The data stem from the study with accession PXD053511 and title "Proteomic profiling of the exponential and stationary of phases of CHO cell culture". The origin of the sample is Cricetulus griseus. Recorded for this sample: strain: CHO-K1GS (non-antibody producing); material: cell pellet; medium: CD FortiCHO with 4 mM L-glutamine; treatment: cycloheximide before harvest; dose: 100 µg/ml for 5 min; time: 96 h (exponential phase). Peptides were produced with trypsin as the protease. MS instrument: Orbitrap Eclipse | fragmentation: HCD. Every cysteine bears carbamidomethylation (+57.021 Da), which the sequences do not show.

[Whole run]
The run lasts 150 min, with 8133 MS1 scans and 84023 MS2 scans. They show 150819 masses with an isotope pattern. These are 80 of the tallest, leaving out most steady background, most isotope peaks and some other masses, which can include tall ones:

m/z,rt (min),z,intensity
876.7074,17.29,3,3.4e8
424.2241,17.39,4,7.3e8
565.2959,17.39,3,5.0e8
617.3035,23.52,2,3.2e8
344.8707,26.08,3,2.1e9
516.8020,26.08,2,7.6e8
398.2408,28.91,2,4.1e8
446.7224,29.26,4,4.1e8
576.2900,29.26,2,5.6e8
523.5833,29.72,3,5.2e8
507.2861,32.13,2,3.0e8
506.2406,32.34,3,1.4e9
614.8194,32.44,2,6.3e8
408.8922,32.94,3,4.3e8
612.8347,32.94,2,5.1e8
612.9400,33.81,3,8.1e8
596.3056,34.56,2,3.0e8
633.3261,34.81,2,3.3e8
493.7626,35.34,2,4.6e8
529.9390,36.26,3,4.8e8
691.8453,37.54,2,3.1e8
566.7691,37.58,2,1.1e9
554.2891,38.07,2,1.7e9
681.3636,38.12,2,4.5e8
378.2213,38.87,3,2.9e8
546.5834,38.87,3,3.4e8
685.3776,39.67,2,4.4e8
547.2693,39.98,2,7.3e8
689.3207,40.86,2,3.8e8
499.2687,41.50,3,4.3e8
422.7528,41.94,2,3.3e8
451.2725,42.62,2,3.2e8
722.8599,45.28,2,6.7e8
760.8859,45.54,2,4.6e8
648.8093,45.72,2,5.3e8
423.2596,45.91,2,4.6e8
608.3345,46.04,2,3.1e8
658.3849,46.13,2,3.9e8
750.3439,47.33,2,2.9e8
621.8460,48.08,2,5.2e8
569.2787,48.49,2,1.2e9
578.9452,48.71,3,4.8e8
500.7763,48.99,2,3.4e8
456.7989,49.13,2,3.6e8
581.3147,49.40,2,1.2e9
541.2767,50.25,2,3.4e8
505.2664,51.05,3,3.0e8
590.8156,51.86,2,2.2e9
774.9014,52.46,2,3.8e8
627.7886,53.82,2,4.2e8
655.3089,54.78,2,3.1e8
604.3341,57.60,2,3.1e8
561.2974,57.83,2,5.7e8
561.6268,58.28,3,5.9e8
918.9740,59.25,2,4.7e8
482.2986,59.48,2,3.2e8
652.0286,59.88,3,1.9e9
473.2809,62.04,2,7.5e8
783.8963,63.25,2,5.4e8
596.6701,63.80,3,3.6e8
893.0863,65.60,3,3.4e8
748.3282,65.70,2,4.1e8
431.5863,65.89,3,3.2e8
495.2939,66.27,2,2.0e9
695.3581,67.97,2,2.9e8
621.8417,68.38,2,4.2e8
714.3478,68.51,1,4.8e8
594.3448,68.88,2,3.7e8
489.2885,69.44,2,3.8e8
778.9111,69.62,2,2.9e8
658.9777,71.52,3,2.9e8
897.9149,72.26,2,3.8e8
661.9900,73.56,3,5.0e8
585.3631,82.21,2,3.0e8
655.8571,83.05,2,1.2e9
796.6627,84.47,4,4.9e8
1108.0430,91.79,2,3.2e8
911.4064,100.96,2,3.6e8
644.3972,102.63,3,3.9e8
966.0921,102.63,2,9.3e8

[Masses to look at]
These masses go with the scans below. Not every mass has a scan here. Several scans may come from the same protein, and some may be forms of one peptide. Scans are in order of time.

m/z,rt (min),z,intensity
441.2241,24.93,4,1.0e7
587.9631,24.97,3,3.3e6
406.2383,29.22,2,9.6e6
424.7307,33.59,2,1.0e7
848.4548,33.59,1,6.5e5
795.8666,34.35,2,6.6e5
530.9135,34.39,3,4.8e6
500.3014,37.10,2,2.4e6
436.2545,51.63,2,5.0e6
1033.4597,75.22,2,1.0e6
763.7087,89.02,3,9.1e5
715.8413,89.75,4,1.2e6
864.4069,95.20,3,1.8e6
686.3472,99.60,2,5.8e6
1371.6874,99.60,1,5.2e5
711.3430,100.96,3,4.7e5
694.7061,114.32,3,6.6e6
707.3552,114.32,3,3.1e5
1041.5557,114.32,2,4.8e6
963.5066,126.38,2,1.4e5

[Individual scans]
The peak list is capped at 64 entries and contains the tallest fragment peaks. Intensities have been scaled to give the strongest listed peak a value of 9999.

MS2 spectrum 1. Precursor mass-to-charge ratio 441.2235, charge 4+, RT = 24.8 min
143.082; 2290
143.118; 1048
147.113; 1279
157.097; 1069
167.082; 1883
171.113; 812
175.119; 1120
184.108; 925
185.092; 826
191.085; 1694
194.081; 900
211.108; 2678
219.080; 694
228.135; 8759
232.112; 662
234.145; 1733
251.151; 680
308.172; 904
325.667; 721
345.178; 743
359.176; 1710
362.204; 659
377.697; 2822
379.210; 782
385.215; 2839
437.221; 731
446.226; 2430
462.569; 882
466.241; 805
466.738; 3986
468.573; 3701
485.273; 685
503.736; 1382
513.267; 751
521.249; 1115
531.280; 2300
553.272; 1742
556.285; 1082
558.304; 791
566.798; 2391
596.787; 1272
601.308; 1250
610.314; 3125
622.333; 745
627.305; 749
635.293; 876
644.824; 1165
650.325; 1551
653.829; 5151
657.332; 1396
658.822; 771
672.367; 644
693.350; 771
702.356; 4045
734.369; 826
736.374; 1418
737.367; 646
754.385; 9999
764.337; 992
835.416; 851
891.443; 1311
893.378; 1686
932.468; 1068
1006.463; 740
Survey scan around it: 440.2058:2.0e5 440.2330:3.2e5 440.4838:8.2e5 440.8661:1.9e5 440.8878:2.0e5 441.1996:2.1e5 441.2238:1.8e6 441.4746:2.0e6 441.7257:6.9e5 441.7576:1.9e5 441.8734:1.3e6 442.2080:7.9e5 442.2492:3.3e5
First choice: VQMPSSAGLHPTGHQSK 99%
Protein: Ribosome biogenesis regulatory protein (Rrs1, A0A8C2LF67)
Labelled peaks:
143.118,internal GL-CO
147.113,y1
157.097,internal PS-CO
167.082,internal PS-H2O
171.113,internal GL
185.092,internal PS
211.108,b2-NH3
228.135,b2
234.145,y2
251.151,internal LH
308.172,internal GLH
345.178,y3-NH3
359.176,b3
362.204,y3
377.697,y7 2+
379.210,internal AGLH
437.221,y8-H2O 2+
446.226,y8 2+
468.573,y14 3+
513.267,internal PSSAGL
521.249,internal PTGHQ
531.280,y10 2+
553.272,b11 2+
556.285,y5
566.798,y11 2+
601.308,y12-H2O 2+
610.314,y12 2+
644.824,y13-H2O 2+
653.829,y13 2+
657.332,y6
693.350,y14-H2O 2+
702.356,y14 2+
736.374,y7-H2O
754.385,y7
891.443,y8
Probable co-eluting peptide: MSVIEEGDCKR, 3+, precursor 441.87. Ions: y1 175.119, b2 219.080, y5 635.293, y6 764.337, y7 893.378, y8 1006.463

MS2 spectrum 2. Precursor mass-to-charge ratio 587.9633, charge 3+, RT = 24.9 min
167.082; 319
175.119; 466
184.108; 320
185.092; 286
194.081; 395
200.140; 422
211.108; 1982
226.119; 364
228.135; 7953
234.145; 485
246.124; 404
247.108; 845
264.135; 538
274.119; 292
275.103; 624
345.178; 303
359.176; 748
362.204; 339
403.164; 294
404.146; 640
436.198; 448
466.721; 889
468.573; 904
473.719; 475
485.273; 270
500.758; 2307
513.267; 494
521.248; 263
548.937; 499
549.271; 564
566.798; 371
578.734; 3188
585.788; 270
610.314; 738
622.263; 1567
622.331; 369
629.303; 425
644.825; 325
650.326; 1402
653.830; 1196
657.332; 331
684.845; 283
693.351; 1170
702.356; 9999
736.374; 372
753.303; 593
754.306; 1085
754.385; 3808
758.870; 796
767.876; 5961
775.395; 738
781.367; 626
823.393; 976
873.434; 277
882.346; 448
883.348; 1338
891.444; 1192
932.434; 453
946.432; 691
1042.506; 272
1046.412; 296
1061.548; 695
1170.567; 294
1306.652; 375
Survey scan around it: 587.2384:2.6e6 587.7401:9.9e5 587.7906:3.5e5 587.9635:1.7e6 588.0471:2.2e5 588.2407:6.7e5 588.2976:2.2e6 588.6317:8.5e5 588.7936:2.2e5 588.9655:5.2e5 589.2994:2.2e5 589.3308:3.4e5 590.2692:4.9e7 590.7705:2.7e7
Same neutral mass as scan 1, at another charge and at about the same time. Shared peaks include scan 1's y6, y7, y8, y11 2+, y12 2+, y13 2+, y14 2+ and y14 3+.
First choice: VQMPSSAGLHPTGHQSK 99%
Protein: Ribosome biogenesis regulatory protein (Rrs1, A0A8C2LF67)
Labelled peaks:
167.082,internal PS-H2O
185.092,internal PS
200.140,a2
211.108,b2-NH3
228.135,b2
234.145,y2
345.178,y3-NH3
359.176,b3
362.204,y3
403.164,internal MPSS
468.573,y14 3+
513.267,internal PSSAGL
521.248,internal PTGHQ
566.798,y11 2+
610.314,y12 2+
644.825,y13-H2O 2+
653.830,y13 2+
657.332,y6
693.351,y14-H2O 2+
702.356,y14 2+
736.374,y7-H2O
754.385,y7
758.870,y15-H2O 2+
767.876,y15 2+
823.393,y16-NH3 2+
873.434,y8-H2O
891.444,y8
1061.548,y10
1306.652,y13
Probable co-eluting peptide: QYEMGECTR, 2+, precursor 587.24. Ions: y1 175.119, y3 436.198, y5 622.263, y6 753.303, y7 882.346

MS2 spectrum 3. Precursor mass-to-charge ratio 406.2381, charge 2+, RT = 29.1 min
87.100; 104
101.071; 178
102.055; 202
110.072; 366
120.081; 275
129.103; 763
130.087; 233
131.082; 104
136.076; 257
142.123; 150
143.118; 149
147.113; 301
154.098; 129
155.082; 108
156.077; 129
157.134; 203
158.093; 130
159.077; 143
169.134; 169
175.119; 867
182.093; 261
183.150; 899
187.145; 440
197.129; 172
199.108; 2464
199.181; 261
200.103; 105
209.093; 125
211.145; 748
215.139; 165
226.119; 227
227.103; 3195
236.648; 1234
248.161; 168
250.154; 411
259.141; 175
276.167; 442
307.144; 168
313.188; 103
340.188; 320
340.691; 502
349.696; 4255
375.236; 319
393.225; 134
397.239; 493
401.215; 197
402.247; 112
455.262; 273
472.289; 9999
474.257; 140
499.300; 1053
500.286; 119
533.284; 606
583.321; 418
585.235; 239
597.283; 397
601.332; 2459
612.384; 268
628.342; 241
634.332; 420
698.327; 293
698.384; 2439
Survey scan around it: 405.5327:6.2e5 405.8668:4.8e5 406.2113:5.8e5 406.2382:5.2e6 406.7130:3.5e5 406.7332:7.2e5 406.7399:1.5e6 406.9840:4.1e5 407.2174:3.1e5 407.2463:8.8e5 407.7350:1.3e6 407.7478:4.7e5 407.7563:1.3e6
First choice: LPEPVTR 99%
Protein: Ribosome biogenesis regulatory protein (Rrs1, A0A8C2LF67)
Labelled peaks:
102.055,immonium E
158.093,y1-NH3
169.134,internal PV-CO
175.119,y1
183.150,a2
197.129,internal PV
199.108,internal PE-CO
209.093,internal PE-H2O
211.145,b2
227.103,internal PE
236.648,y4 2+
259.141,y2-NH3
276.167,y2
340.188,b3
340.691,y6-H2O 2+
349.696,y6 2+
375.236,y3
455.262,y4-NH3
472.289,y4
583.321,y5-H2O
601.332,y5
698.384,y6

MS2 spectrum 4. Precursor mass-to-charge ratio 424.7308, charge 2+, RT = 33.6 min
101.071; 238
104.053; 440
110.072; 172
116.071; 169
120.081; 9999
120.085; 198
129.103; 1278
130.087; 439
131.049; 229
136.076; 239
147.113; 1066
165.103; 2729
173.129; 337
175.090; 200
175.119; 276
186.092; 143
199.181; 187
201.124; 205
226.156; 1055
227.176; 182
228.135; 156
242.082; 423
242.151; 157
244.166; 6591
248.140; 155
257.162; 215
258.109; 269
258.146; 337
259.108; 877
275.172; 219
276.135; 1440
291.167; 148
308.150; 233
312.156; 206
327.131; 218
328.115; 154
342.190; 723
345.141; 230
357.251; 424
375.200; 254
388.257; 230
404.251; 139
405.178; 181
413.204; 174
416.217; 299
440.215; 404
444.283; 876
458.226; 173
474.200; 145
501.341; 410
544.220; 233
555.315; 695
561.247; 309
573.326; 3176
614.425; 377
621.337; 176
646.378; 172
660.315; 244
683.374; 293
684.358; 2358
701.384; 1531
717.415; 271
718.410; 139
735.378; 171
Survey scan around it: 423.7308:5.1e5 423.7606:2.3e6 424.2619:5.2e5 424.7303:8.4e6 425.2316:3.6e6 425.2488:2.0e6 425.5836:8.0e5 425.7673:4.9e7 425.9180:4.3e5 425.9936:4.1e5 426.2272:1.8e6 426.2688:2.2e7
First choice: FQESLPK 99%
Protein: Ribosome biogenesis regulatory protein (Rrs1, A0A8C2LF67)
Labelled peaks:
101.071,immonium Q
120.081,immonium F
129.103,y1-H2O
130.087,y1-NH3
147.113,y1
173.129,internal SL-CO
201.124,internal SL
226.156,y2-H2O
244.166,y2
248.140,a2
258.109,internal QE
259.108,b2-NH3
276.135,b2
327.131,internal QES-H2O
342.190,y6-H2O 2+
345.141,internal QES
357.251,y3
405.178,b3
416.217,p-NH3 2+
444.283,y4
458.226,internal QESL
474.200,b4-H2O
555.315,y5-H2O
573.326,y5
683.374,y6-H2O
684.358,y6-NH3
701.384,y6

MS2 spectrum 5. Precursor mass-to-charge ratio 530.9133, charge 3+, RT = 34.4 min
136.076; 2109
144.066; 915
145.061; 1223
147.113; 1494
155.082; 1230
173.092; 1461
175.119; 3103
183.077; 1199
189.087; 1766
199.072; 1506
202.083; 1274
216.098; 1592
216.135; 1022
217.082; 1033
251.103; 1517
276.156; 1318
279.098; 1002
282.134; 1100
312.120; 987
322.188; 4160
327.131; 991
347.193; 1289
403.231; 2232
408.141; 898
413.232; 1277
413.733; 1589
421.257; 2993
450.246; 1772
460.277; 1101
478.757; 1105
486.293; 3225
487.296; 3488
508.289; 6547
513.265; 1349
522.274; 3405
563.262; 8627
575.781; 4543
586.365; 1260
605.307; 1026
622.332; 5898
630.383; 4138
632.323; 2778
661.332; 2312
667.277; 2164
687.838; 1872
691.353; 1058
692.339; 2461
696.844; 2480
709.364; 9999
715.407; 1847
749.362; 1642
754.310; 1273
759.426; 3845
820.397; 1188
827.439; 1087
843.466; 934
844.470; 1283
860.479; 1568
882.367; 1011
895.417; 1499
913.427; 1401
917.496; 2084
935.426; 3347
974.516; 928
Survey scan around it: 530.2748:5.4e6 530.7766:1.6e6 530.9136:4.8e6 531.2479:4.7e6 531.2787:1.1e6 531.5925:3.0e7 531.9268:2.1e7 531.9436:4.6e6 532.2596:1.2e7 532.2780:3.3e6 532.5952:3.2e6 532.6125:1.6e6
First choice: MKDYESQSNSVFR 99%
Protein: Chloride channel CLIC-like protein 1 (Clcc1, A0A9J7FA35)
Labelled peaks:
136.076,immonium Y
175.119,y1
322.188,y2
408.141,internal DYE
421.257,y3
508.289,y4
605.307,y5-NH3
622.332,y5
667.277,b5
691.353,y6-H2O
692.339,y6-NH3
709.364,y6
754.310,b6
820.397,y7-NH3
882.367,b7

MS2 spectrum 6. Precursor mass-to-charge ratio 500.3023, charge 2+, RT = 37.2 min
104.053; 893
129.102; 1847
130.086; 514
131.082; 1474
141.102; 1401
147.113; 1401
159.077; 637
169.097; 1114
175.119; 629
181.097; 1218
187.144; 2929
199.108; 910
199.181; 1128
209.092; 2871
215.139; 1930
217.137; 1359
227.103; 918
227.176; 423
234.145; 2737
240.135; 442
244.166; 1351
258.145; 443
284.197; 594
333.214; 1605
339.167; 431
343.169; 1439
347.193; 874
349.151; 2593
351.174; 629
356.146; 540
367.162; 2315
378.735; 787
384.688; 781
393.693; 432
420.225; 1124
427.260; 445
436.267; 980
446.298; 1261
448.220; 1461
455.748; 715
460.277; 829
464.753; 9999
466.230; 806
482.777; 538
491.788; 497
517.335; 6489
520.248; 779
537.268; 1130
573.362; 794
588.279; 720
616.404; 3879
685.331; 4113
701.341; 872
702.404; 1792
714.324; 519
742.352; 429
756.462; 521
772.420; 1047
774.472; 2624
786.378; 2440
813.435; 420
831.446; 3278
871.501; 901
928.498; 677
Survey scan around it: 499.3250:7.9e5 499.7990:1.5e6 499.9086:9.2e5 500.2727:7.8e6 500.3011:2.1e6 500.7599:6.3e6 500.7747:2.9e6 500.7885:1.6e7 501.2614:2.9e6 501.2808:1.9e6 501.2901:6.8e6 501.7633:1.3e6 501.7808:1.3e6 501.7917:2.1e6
First choice: KNQLDLLR 60%; else APEKILAEK at M+1 20%
More than one peptide fits the precursor and some of the fragments.
Protein: Ribosome biogenesis regulatory protein (Rrs1, A0A8C2LF67), if the peptide is right
Labelled peaks, taking the likeliest candidate:
175.119,y1
491.788,p-NH3 2+
871.501,y7
Probable co-eluting peptide: EPGTVALVSK, 2+, precursor 500.79. Ions: y1 147.113, b2 227.103, y2 234.145, y3 333.214, y4 446.298, y5 517.335, y6 616.404, y8 774.472

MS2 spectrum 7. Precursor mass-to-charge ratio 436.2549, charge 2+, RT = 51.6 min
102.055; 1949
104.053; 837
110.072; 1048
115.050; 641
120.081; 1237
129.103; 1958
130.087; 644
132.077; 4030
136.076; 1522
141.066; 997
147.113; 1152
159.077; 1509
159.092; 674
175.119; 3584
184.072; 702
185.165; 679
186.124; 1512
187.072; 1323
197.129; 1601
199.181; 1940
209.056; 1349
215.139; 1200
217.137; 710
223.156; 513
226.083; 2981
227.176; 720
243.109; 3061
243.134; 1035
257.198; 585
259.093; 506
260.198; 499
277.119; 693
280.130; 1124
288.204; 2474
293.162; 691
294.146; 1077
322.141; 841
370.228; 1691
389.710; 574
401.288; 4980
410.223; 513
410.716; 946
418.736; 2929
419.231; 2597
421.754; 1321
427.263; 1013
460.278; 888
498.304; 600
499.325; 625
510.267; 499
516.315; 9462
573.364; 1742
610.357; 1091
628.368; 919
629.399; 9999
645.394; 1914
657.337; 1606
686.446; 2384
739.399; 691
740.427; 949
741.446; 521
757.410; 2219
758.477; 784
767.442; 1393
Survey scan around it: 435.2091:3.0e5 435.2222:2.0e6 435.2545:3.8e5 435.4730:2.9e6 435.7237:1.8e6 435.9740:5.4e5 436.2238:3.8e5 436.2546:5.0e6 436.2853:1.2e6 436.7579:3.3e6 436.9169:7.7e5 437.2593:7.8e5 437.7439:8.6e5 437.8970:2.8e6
First choice: NQLDLLR 99%
Protein: Ribosome biogenesis regulatory protein (Rrs1, A0A8C2LF67)
Labelled peaks:
175.119,y1
226.083,b2-NH3
243.109,b2
288.204,y2
370.228,y6-H2O 2+
401.288,y3
498.304,y4-H2O
516.315,y4
629.399,y5
740.427,y6-NH3

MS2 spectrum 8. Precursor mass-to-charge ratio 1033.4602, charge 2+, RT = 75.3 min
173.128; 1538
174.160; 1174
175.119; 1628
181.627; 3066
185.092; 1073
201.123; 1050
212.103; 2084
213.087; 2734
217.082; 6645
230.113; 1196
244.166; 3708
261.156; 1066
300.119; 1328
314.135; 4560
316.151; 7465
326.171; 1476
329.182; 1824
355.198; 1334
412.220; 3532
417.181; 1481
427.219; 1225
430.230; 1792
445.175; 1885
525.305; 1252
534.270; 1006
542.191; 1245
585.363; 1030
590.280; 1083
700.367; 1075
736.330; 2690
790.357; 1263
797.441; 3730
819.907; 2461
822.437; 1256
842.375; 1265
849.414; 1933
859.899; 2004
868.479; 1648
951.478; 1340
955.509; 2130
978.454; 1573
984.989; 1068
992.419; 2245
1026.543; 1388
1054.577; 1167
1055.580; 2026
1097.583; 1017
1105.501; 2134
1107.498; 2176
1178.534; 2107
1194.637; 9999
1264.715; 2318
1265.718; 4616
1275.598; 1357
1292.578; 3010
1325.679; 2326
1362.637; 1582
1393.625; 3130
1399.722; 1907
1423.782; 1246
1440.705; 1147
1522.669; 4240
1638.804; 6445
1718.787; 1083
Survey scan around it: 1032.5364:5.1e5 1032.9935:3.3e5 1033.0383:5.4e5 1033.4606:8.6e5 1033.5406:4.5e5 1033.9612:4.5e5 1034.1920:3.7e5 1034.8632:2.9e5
First choice: EMSPDLTNAEELSDCLNK 99%
Protein: Chloride channel CLIC-like protein 1 (Clcc1, A0A9J7FA35)
Labelled peaks:
261.156,y2
417.181,a4
445.175,b4
534.270,y4
542.191,b5-H2O
736.330,y6
849.414,y7
859.899,y15 2+
978.454,y8
1107.498,y9
1178.534,y10
1292.578,y11
1393.625,y12
1718.787,y15

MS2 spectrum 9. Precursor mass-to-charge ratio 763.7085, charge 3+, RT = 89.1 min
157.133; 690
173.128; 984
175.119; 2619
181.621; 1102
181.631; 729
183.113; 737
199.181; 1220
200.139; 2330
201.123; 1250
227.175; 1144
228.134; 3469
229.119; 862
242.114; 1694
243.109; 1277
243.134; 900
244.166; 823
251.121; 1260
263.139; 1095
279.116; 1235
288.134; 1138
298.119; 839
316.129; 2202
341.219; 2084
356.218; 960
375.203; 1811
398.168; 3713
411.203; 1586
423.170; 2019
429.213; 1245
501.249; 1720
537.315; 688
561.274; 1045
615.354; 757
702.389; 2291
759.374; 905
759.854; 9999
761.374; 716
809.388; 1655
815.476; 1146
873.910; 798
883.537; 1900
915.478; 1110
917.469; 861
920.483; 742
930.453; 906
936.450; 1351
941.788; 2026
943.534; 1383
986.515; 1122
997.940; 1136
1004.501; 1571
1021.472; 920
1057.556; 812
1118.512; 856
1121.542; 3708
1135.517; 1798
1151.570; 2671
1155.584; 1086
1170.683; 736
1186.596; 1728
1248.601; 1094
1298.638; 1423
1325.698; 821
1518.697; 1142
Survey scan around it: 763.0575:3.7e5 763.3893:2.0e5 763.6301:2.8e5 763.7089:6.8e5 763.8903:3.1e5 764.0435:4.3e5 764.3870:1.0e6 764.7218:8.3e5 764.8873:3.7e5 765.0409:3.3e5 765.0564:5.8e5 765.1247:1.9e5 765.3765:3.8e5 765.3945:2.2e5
First choice: EWLIEVPGGADPMEDQFAKR at M+1 90%
Protein: Ribosome biogenesis regulatory protein (Rrs1, A0A8C2LF67)
Labelled peaks:
175.119,y1
288.134,a2
298.119,b2-H2O
316.129,b2
356.218,internal LIE
398.168,internal PGGAD
411.203,b3-H2O
429.213,b3
561.274,y9 2+
759.854,y14 2+
809.388,y15 2+
873.910,y16 2+
930.453,y17 2+
1121.542,y9
1518.697,y14

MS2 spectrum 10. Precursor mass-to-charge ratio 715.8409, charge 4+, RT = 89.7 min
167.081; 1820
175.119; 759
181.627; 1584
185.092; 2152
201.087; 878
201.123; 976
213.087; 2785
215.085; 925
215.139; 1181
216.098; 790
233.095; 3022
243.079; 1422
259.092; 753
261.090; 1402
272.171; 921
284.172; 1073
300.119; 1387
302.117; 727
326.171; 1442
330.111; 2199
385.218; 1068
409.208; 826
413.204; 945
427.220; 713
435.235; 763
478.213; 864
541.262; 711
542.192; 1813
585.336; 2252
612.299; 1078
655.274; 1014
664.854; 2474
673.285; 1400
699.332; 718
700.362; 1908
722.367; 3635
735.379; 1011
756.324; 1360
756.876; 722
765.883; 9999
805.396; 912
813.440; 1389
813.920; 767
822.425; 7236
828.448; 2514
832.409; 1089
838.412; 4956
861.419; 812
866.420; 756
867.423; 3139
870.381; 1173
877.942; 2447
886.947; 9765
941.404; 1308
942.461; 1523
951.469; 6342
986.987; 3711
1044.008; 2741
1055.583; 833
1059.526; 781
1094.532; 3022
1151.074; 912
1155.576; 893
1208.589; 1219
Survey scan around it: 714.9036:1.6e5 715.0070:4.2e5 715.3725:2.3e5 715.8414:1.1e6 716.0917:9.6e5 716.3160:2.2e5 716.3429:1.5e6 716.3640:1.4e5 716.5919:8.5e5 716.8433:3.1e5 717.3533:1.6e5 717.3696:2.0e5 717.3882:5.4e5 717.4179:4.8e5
First choice: EMSPDLTNAEELSDCLNKLDSLTHK 99%
Protein: Chloride channel CLIC-like protein 1 (Clcc1, A0A9J7FA35)
Labelled peaks:
167.081,internal SP-H2O
185.092,internal SP
201.087,internal AE
201.123,internal LS
213.087,internal PD
215.139,internal LT
216.098,internal TN
233.095,a2
243.079,b2-H2O
259.092,internal EE
261.090,b2
284.172,y2
300.119,internal SPD
326.171,internal PDL
330.111,b3-H2O
385.218,y3
413.204,internal SPDL
427.220,internal PDLT
541.262,internal PDLTN
542.192,b5-H2O
585.336,y5
612.299,internal PDLTNA
655.274,b6-H2O
664.854,y11 2+
673.285,b6
700.362,y6
722.367,y12 2+
756.324,b7-H2O
756.876,y13-H2O 2+
765.883,y13 2+
813.440,y7
822.425,y14 2+
838.412,y22 3+
867.423,y23 3+
877.942,y15-H2O 2+
886.947,y15 2+
941.404,b9-H2O
942.461,y16-H2O 2+
951.469,y16 2+
986.987,y17 2+
1044.008,y18 2+
1055.583,y9
1094.532,y19 2+
1151.074,y20 2+
1208.589,y21 2+

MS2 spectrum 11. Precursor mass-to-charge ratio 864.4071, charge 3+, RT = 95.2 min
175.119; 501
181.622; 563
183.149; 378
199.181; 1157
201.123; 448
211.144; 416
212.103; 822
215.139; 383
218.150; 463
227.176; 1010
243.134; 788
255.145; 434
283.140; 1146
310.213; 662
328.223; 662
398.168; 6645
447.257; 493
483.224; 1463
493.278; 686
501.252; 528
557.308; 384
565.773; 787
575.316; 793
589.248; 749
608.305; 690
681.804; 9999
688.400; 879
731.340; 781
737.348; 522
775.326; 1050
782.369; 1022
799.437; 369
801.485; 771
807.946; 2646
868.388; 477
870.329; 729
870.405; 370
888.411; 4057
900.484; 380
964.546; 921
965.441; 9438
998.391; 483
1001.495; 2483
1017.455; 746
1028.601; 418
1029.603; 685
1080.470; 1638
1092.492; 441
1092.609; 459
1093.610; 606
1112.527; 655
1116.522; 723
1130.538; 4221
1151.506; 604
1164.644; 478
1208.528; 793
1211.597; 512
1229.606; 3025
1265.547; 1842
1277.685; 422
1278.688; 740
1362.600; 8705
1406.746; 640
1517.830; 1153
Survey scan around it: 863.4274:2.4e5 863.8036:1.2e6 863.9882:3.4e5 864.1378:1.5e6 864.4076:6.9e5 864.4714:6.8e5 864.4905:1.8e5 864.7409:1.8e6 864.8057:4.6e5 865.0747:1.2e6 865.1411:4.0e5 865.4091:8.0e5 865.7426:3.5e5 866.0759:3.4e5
First choice: DDTKEWLIEVPGGADPMEDQFAK 99%
Protein: Ribosome biogenesis regulatory protein (Rrs1, A0A8C2LF67)
Labelled peaks:
201.123,y2-NH3
212.103,internal PGG
215.139,internal IE-CO
218.150,y2
243.134,internal IE
283.140,internal PGGA
398.168,internal PGGAD
483.224,y8 2+
493.278,y4
501.252,b8 2+
557.308,internal KEWL
565.773,b9 2+
589.248,b5
608.305,y5
681.804,y13 2+
731.340,y14 2+
737.348,y6
775.326,b6
868.388,y7
870.405,b7-H2O
888.411,b7
965.441,y8
1001.495,b8
1080.470,y9
1112.527,b9-H2O
1130.538,b9
1151.506,y10
1208.528,y11
1211.597,b10-H2O
1229.606,b10
1265.547,y12
1362.600,y13
Probable co-eluting peptide: IITITGTQDQIQNAQYLLQNSVK, 3+, precursor 863.80. Ions: b2 227.176, b3 328.223, y4 447.257, y5 575.316, y6 688.400, y7 801.485, y8 964.546, y9 1092.609, y11 1277.685

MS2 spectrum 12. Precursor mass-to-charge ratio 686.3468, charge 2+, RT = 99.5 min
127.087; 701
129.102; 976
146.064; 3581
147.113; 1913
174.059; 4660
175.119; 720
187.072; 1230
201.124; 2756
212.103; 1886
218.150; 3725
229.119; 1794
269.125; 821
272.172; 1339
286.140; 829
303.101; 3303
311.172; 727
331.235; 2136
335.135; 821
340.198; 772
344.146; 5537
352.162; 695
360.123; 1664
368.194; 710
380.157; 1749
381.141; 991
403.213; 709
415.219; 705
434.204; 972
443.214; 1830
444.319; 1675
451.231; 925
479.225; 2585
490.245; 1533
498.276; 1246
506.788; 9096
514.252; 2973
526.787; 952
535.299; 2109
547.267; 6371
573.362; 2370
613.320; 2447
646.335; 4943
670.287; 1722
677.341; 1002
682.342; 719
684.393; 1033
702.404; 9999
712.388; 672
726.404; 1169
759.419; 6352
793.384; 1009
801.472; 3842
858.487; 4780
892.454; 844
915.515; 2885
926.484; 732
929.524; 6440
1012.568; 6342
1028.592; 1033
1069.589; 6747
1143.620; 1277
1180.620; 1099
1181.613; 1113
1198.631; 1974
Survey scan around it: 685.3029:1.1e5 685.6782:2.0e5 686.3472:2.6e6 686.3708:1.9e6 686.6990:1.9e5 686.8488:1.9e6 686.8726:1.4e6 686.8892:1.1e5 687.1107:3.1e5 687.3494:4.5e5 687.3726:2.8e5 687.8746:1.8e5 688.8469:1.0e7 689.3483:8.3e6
First choice: (ac)-MEGPNVEELLAK 99%
Protein: Ribosome biogenesis regulatory protein (Rrs1, A0A8C2LF67)
Labelled peaks:
129.102,y1-H2O
146.064,a1
147.113,y1
174.059,b1
187.072,internal EG
201.124,y2-NH3
212.103,internal PN
218.150,y2
269.125,internal GPN
303.101,b2
311.172,internal PNV
331.235,y3
360.123,b3
368.194,internal GPNV
444.319,y4
498.276,y9-NH3 2+
506.788,y9 2+
526.787,y10-NH3 2+
535.299,y10 2+
573.362,y5
670.287,b6
677.341,p-H2O 2+
682.342,internal PNVEEL
684.393,y6-H2O
702.404,y6
801.472,y7
915.515,y8
1012.568,y9
1069.589,y10
1180.620,y11-H2O
1181.613,y11-NH3
1198.631,y11
Probable co-eluting peptide: DLDVAVLVGSMPR, 2+, precursor 686.37. Ions: y1 175.119, b2 229.119, y2 272.172, b3 344.146, y3 403.213, b4 443.214, y4 490.245, b5 514.252, y5 547.267, b6 613.320, y6 646.335, b7 726.404, y7 759.419, y8 858.487, y9 929.524, y10 1028.592, y11 1143.620

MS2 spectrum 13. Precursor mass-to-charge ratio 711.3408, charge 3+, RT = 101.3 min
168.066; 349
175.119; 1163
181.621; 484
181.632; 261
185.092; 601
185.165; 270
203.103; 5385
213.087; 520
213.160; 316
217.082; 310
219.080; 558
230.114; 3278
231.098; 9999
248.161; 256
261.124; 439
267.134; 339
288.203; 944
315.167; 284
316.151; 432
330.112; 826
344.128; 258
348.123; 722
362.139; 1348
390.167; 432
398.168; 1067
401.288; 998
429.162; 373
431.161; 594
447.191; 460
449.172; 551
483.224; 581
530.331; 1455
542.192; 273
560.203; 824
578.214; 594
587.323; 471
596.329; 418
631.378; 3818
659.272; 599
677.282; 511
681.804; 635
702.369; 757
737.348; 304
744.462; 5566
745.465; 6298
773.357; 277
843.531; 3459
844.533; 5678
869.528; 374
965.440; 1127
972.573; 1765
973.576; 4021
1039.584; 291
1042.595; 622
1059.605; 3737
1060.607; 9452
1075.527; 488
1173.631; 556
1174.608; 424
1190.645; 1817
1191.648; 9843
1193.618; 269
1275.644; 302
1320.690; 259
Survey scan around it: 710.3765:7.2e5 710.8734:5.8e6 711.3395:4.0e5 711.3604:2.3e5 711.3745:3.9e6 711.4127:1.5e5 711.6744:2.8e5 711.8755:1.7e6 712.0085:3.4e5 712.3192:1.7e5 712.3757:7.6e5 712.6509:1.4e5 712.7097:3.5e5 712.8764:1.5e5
Relative to scan 11, the neutral mass is about 459.20 Da lighter. The peaks in common include that scan's y6, y8, y8 2+ and y13 2+.
First choice: EWLIEVPGGADPMEDQFAK 60%
Protein: Ribosome biogenesis regulatory protein (Rrs1, A0A8C2LF67), if the peptide is right
Labelled peaks:
483.224,y8 2+
681.804,y13 2+
737.348,y6
965.440,y8
Probable co-eluting peptide: TEMSEVLTEILR, 2+, precursor 710.88. Ions: y1 175.119, b2 231.098, y2 288.203, b3 362.139, y3 401.288, b4 449.172, y4 530.331, b5 578.214, y5 631.378, b6 677.282, y6 744.462, y7 843.531, y8 972.573, y9 1059.605, y10 1190.645

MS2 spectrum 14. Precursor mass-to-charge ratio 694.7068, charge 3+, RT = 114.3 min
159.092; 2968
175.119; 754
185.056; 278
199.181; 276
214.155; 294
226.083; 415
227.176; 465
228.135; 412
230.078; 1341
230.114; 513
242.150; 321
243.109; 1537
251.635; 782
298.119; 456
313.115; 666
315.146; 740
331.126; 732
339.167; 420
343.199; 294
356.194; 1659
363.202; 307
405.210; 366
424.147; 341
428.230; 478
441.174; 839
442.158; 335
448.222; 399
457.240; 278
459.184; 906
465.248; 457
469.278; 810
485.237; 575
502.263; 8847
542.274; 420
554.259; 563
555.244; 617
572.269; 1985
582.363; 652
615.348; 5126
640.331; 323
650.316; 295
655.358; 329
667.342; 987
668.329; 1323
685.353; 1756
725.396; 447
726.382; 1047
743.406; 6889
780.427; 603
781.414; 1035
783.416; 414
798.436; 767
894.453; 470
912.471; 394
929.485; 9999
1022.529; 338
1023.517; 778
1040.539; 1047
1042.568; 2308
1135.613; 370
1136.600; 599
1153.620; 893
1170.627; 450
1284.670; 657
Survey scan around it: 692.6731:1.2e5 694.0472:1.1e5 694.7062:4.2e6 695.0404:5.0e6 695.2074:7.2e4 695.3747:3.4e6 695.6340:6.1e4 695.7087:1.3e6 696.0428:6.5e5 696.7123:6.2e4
First choice: DNTQLLINQLWQLPTER 99%
Protein: Ribosome biogenesis regulatory protein (Rrs1, A0A8C2LF67)
Labelled peaks:
159.092,immonium W
175.119,y1
199.181,internal LL-CO
214.155,internal QL-CO
227.176,internal LL
228.135,internal IN
230.078,b2
230.114,internal TQ
242.150,internal QL
243.109,internal NQ
251.635,y4 2+
313.115,b3-H2O
315.146,internal WQ
331.126,b3
343.199,internal TQL
356.194,internal INQ
363.202,y6-H2O 2+
405.210,y3
428.230,internal QLW
441.174,b4-H2O
442.158,b4-NH3
457.240,internal NTQL
459.184,b4
465.248,y7 2+
469.278,internal LINQ
485.237,y4-NH3
502.263,y4
542.274,internal NQLW
554.259,b5-H2O
555.244,b5-NH3
572.269,b5
615.348,y5
667.342,b6-H2O
668.329,b6-NH3
685.353,b6
725.396,y6-H2O
726.382,y6-NH3
743.406,y6
780.427,b7-H2O
781.414,b7-NH3
798.436,b7
929.485,y7
1022.529,b9-H2O
1023.517,b9-NH3
1040.539,b9
1042.568,y8
1135.613,b10-H2O
1136.600,b10-NH3
1153.620,b10
1170.627,y9
1284.670,y10

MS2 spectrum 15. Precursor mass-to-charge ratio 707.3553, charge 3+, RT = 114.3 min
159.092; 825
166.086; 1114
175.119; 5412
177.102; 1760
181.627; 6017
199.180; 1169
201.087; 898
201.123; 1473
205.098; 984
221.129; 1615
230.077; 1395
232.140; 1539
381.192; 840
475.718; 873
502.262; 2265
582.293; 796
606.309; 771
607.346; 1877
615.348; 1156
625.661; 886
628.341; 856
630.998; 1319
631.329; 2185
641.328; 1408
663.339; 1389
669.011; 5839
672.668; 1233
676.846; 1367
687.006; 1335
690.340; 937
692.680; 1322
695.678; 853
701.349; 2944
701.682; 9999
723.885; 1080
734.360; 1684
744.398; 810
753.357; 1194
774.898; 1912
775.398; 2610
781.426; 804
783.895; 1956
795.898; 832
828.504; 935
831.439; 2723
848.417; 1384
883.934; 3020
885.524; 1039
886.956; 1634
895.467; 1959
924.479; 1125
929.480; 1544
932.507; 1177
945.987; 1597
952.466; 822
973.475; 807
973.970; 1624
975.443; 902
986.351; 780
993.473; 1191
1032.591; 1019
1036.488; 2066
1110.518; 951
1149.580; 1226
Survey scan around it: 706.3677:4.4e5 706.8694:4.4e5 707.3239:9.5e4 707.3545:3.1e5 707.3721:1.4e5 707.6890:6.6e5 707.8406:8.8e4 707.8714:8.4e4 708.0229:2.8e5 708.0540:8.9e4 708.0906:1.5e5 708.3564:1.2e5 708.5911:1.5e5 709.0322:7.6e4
First choice: unassigned

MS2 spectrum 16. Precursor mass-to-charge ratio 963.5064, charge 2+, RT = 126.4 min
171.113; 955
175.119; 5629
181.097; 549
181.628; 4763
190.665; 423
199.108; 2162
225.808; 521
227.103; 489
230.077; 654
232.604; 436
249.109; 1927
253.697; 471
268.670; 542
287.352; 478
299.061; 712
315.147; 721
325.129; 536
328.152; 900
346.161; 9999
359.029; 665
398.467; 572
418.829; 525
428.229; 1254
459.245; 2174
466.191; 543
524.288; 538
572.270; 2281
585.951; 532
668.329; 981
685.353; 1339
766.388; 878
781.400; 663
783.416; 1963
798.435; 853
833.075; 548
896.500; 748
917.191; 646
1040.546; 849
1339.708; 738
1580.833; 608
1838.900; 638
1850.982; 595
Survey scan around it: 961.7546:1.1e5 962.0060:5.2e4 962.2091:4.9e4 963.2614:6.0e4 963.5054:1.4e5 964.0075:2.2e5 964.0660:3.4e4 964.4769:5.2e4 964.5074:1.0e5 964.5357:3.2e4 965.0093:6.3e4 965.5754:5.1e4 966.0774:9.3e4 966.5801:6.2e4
Against scan 14, this peptide measures about 156.10 Da lighter. Shared peaks include that scan's b2, b5, b6, b7 and b9. Moved by the same mass: that scan's y3 to 249.109 (y2 here), y4 to 346.161 (y3 here), y5 to 459.245 (y4 here).
First choice: DNTQLLINQLWQLPTE 99%
Protein: Ribosome biogenesis regulatory protein (Rrs1, A0A8C2LF67)
Labelled peaks:
171.113,internal PT-CO
181.097,internal PT-H2O
199.108,internal PT
230.077,b2
249.109,y2
315.147,internal WQ
328.152,y3-H2O
346.161,y3
428.229,internal QLW
459.245,y4
572.270,b5
668.329,b6-NH3
685.353,b6
798.435,b7
1040.546,b9
1339.708,b11
1580.833,b13

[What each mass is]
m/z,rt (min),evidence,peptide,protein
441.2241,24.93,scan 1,VQMPSSAGLHPTGHQSK,Rrs1
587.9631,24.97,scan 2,VQMPSSAGLHPTGHQSK,Rrs1
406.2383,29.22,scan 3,LPEPVTR,Rrs1
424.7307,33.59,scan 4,FQESLPK,Rrs1
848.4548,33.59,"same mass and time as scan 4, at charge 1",FQESLPK,Rrs1
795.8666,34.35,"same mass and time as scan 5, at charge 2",MKDYESQSNSVFR,Clcc1
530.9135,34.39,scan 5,MKDYESQSNSVFR,Clcc1
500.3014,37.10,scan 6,KNQLDLLR (uncertain),"Rrs1, if the peptide is right"
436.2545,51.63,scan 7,NQLDLLR,Rrs1
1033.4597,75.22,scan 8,EMSPDLTNAEELSDCLNK,Clcc1
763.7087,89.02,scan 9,EWLIEVPGGADPMEDQFAKR at M+1,Rrs1
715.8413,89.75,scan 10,EMSPDLTNAEELSDCLNKLDSLTHK,Clcc1
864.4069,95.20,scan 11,DDTKEWLIEVPGGADPMEDQFAK,Rrs1
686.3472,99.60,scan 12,(ac)-MEGPNVEELLAK,Rrs1
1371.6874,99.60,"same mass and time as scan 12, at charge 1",(ac)-MEGPNVEELLAK,Rrs1
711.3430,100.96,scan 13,EWLIEVPGGADPMEDQFAK (uncertain),"Rrs1, if the peptide is right"
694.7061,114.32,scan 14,DNTQLLINQLWQLPTER,Rrs1
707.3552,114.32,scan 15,not assigned,-
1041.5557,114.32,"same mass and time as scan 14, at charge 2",DNTQLLINQLWQLPTER,Rrs1
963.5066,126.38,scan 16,DNTQLLINQLWQLPTE,Rrs1

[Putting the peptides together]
- Scans 1, 2, 3, 4, 7, 9, 11, 12, 14 and 16: 9 peptides of Ribosome biogenesis regulatory protein (Rrs1, A0A8C2LF67). These scans cover residues 1-12, 67-83, 92-98, 151-174, 199-215, 235-241 and 267-273 of its 365 residues. Scans 6 and 13 may belong here too.
- Scans 5, 8 and 10: 3 peptides of Chloride channel CLIC-like protein 1 (Clcc1, A0A9J7FA35). These scans cover residues 85-109 and 118-130 of its 575 residues.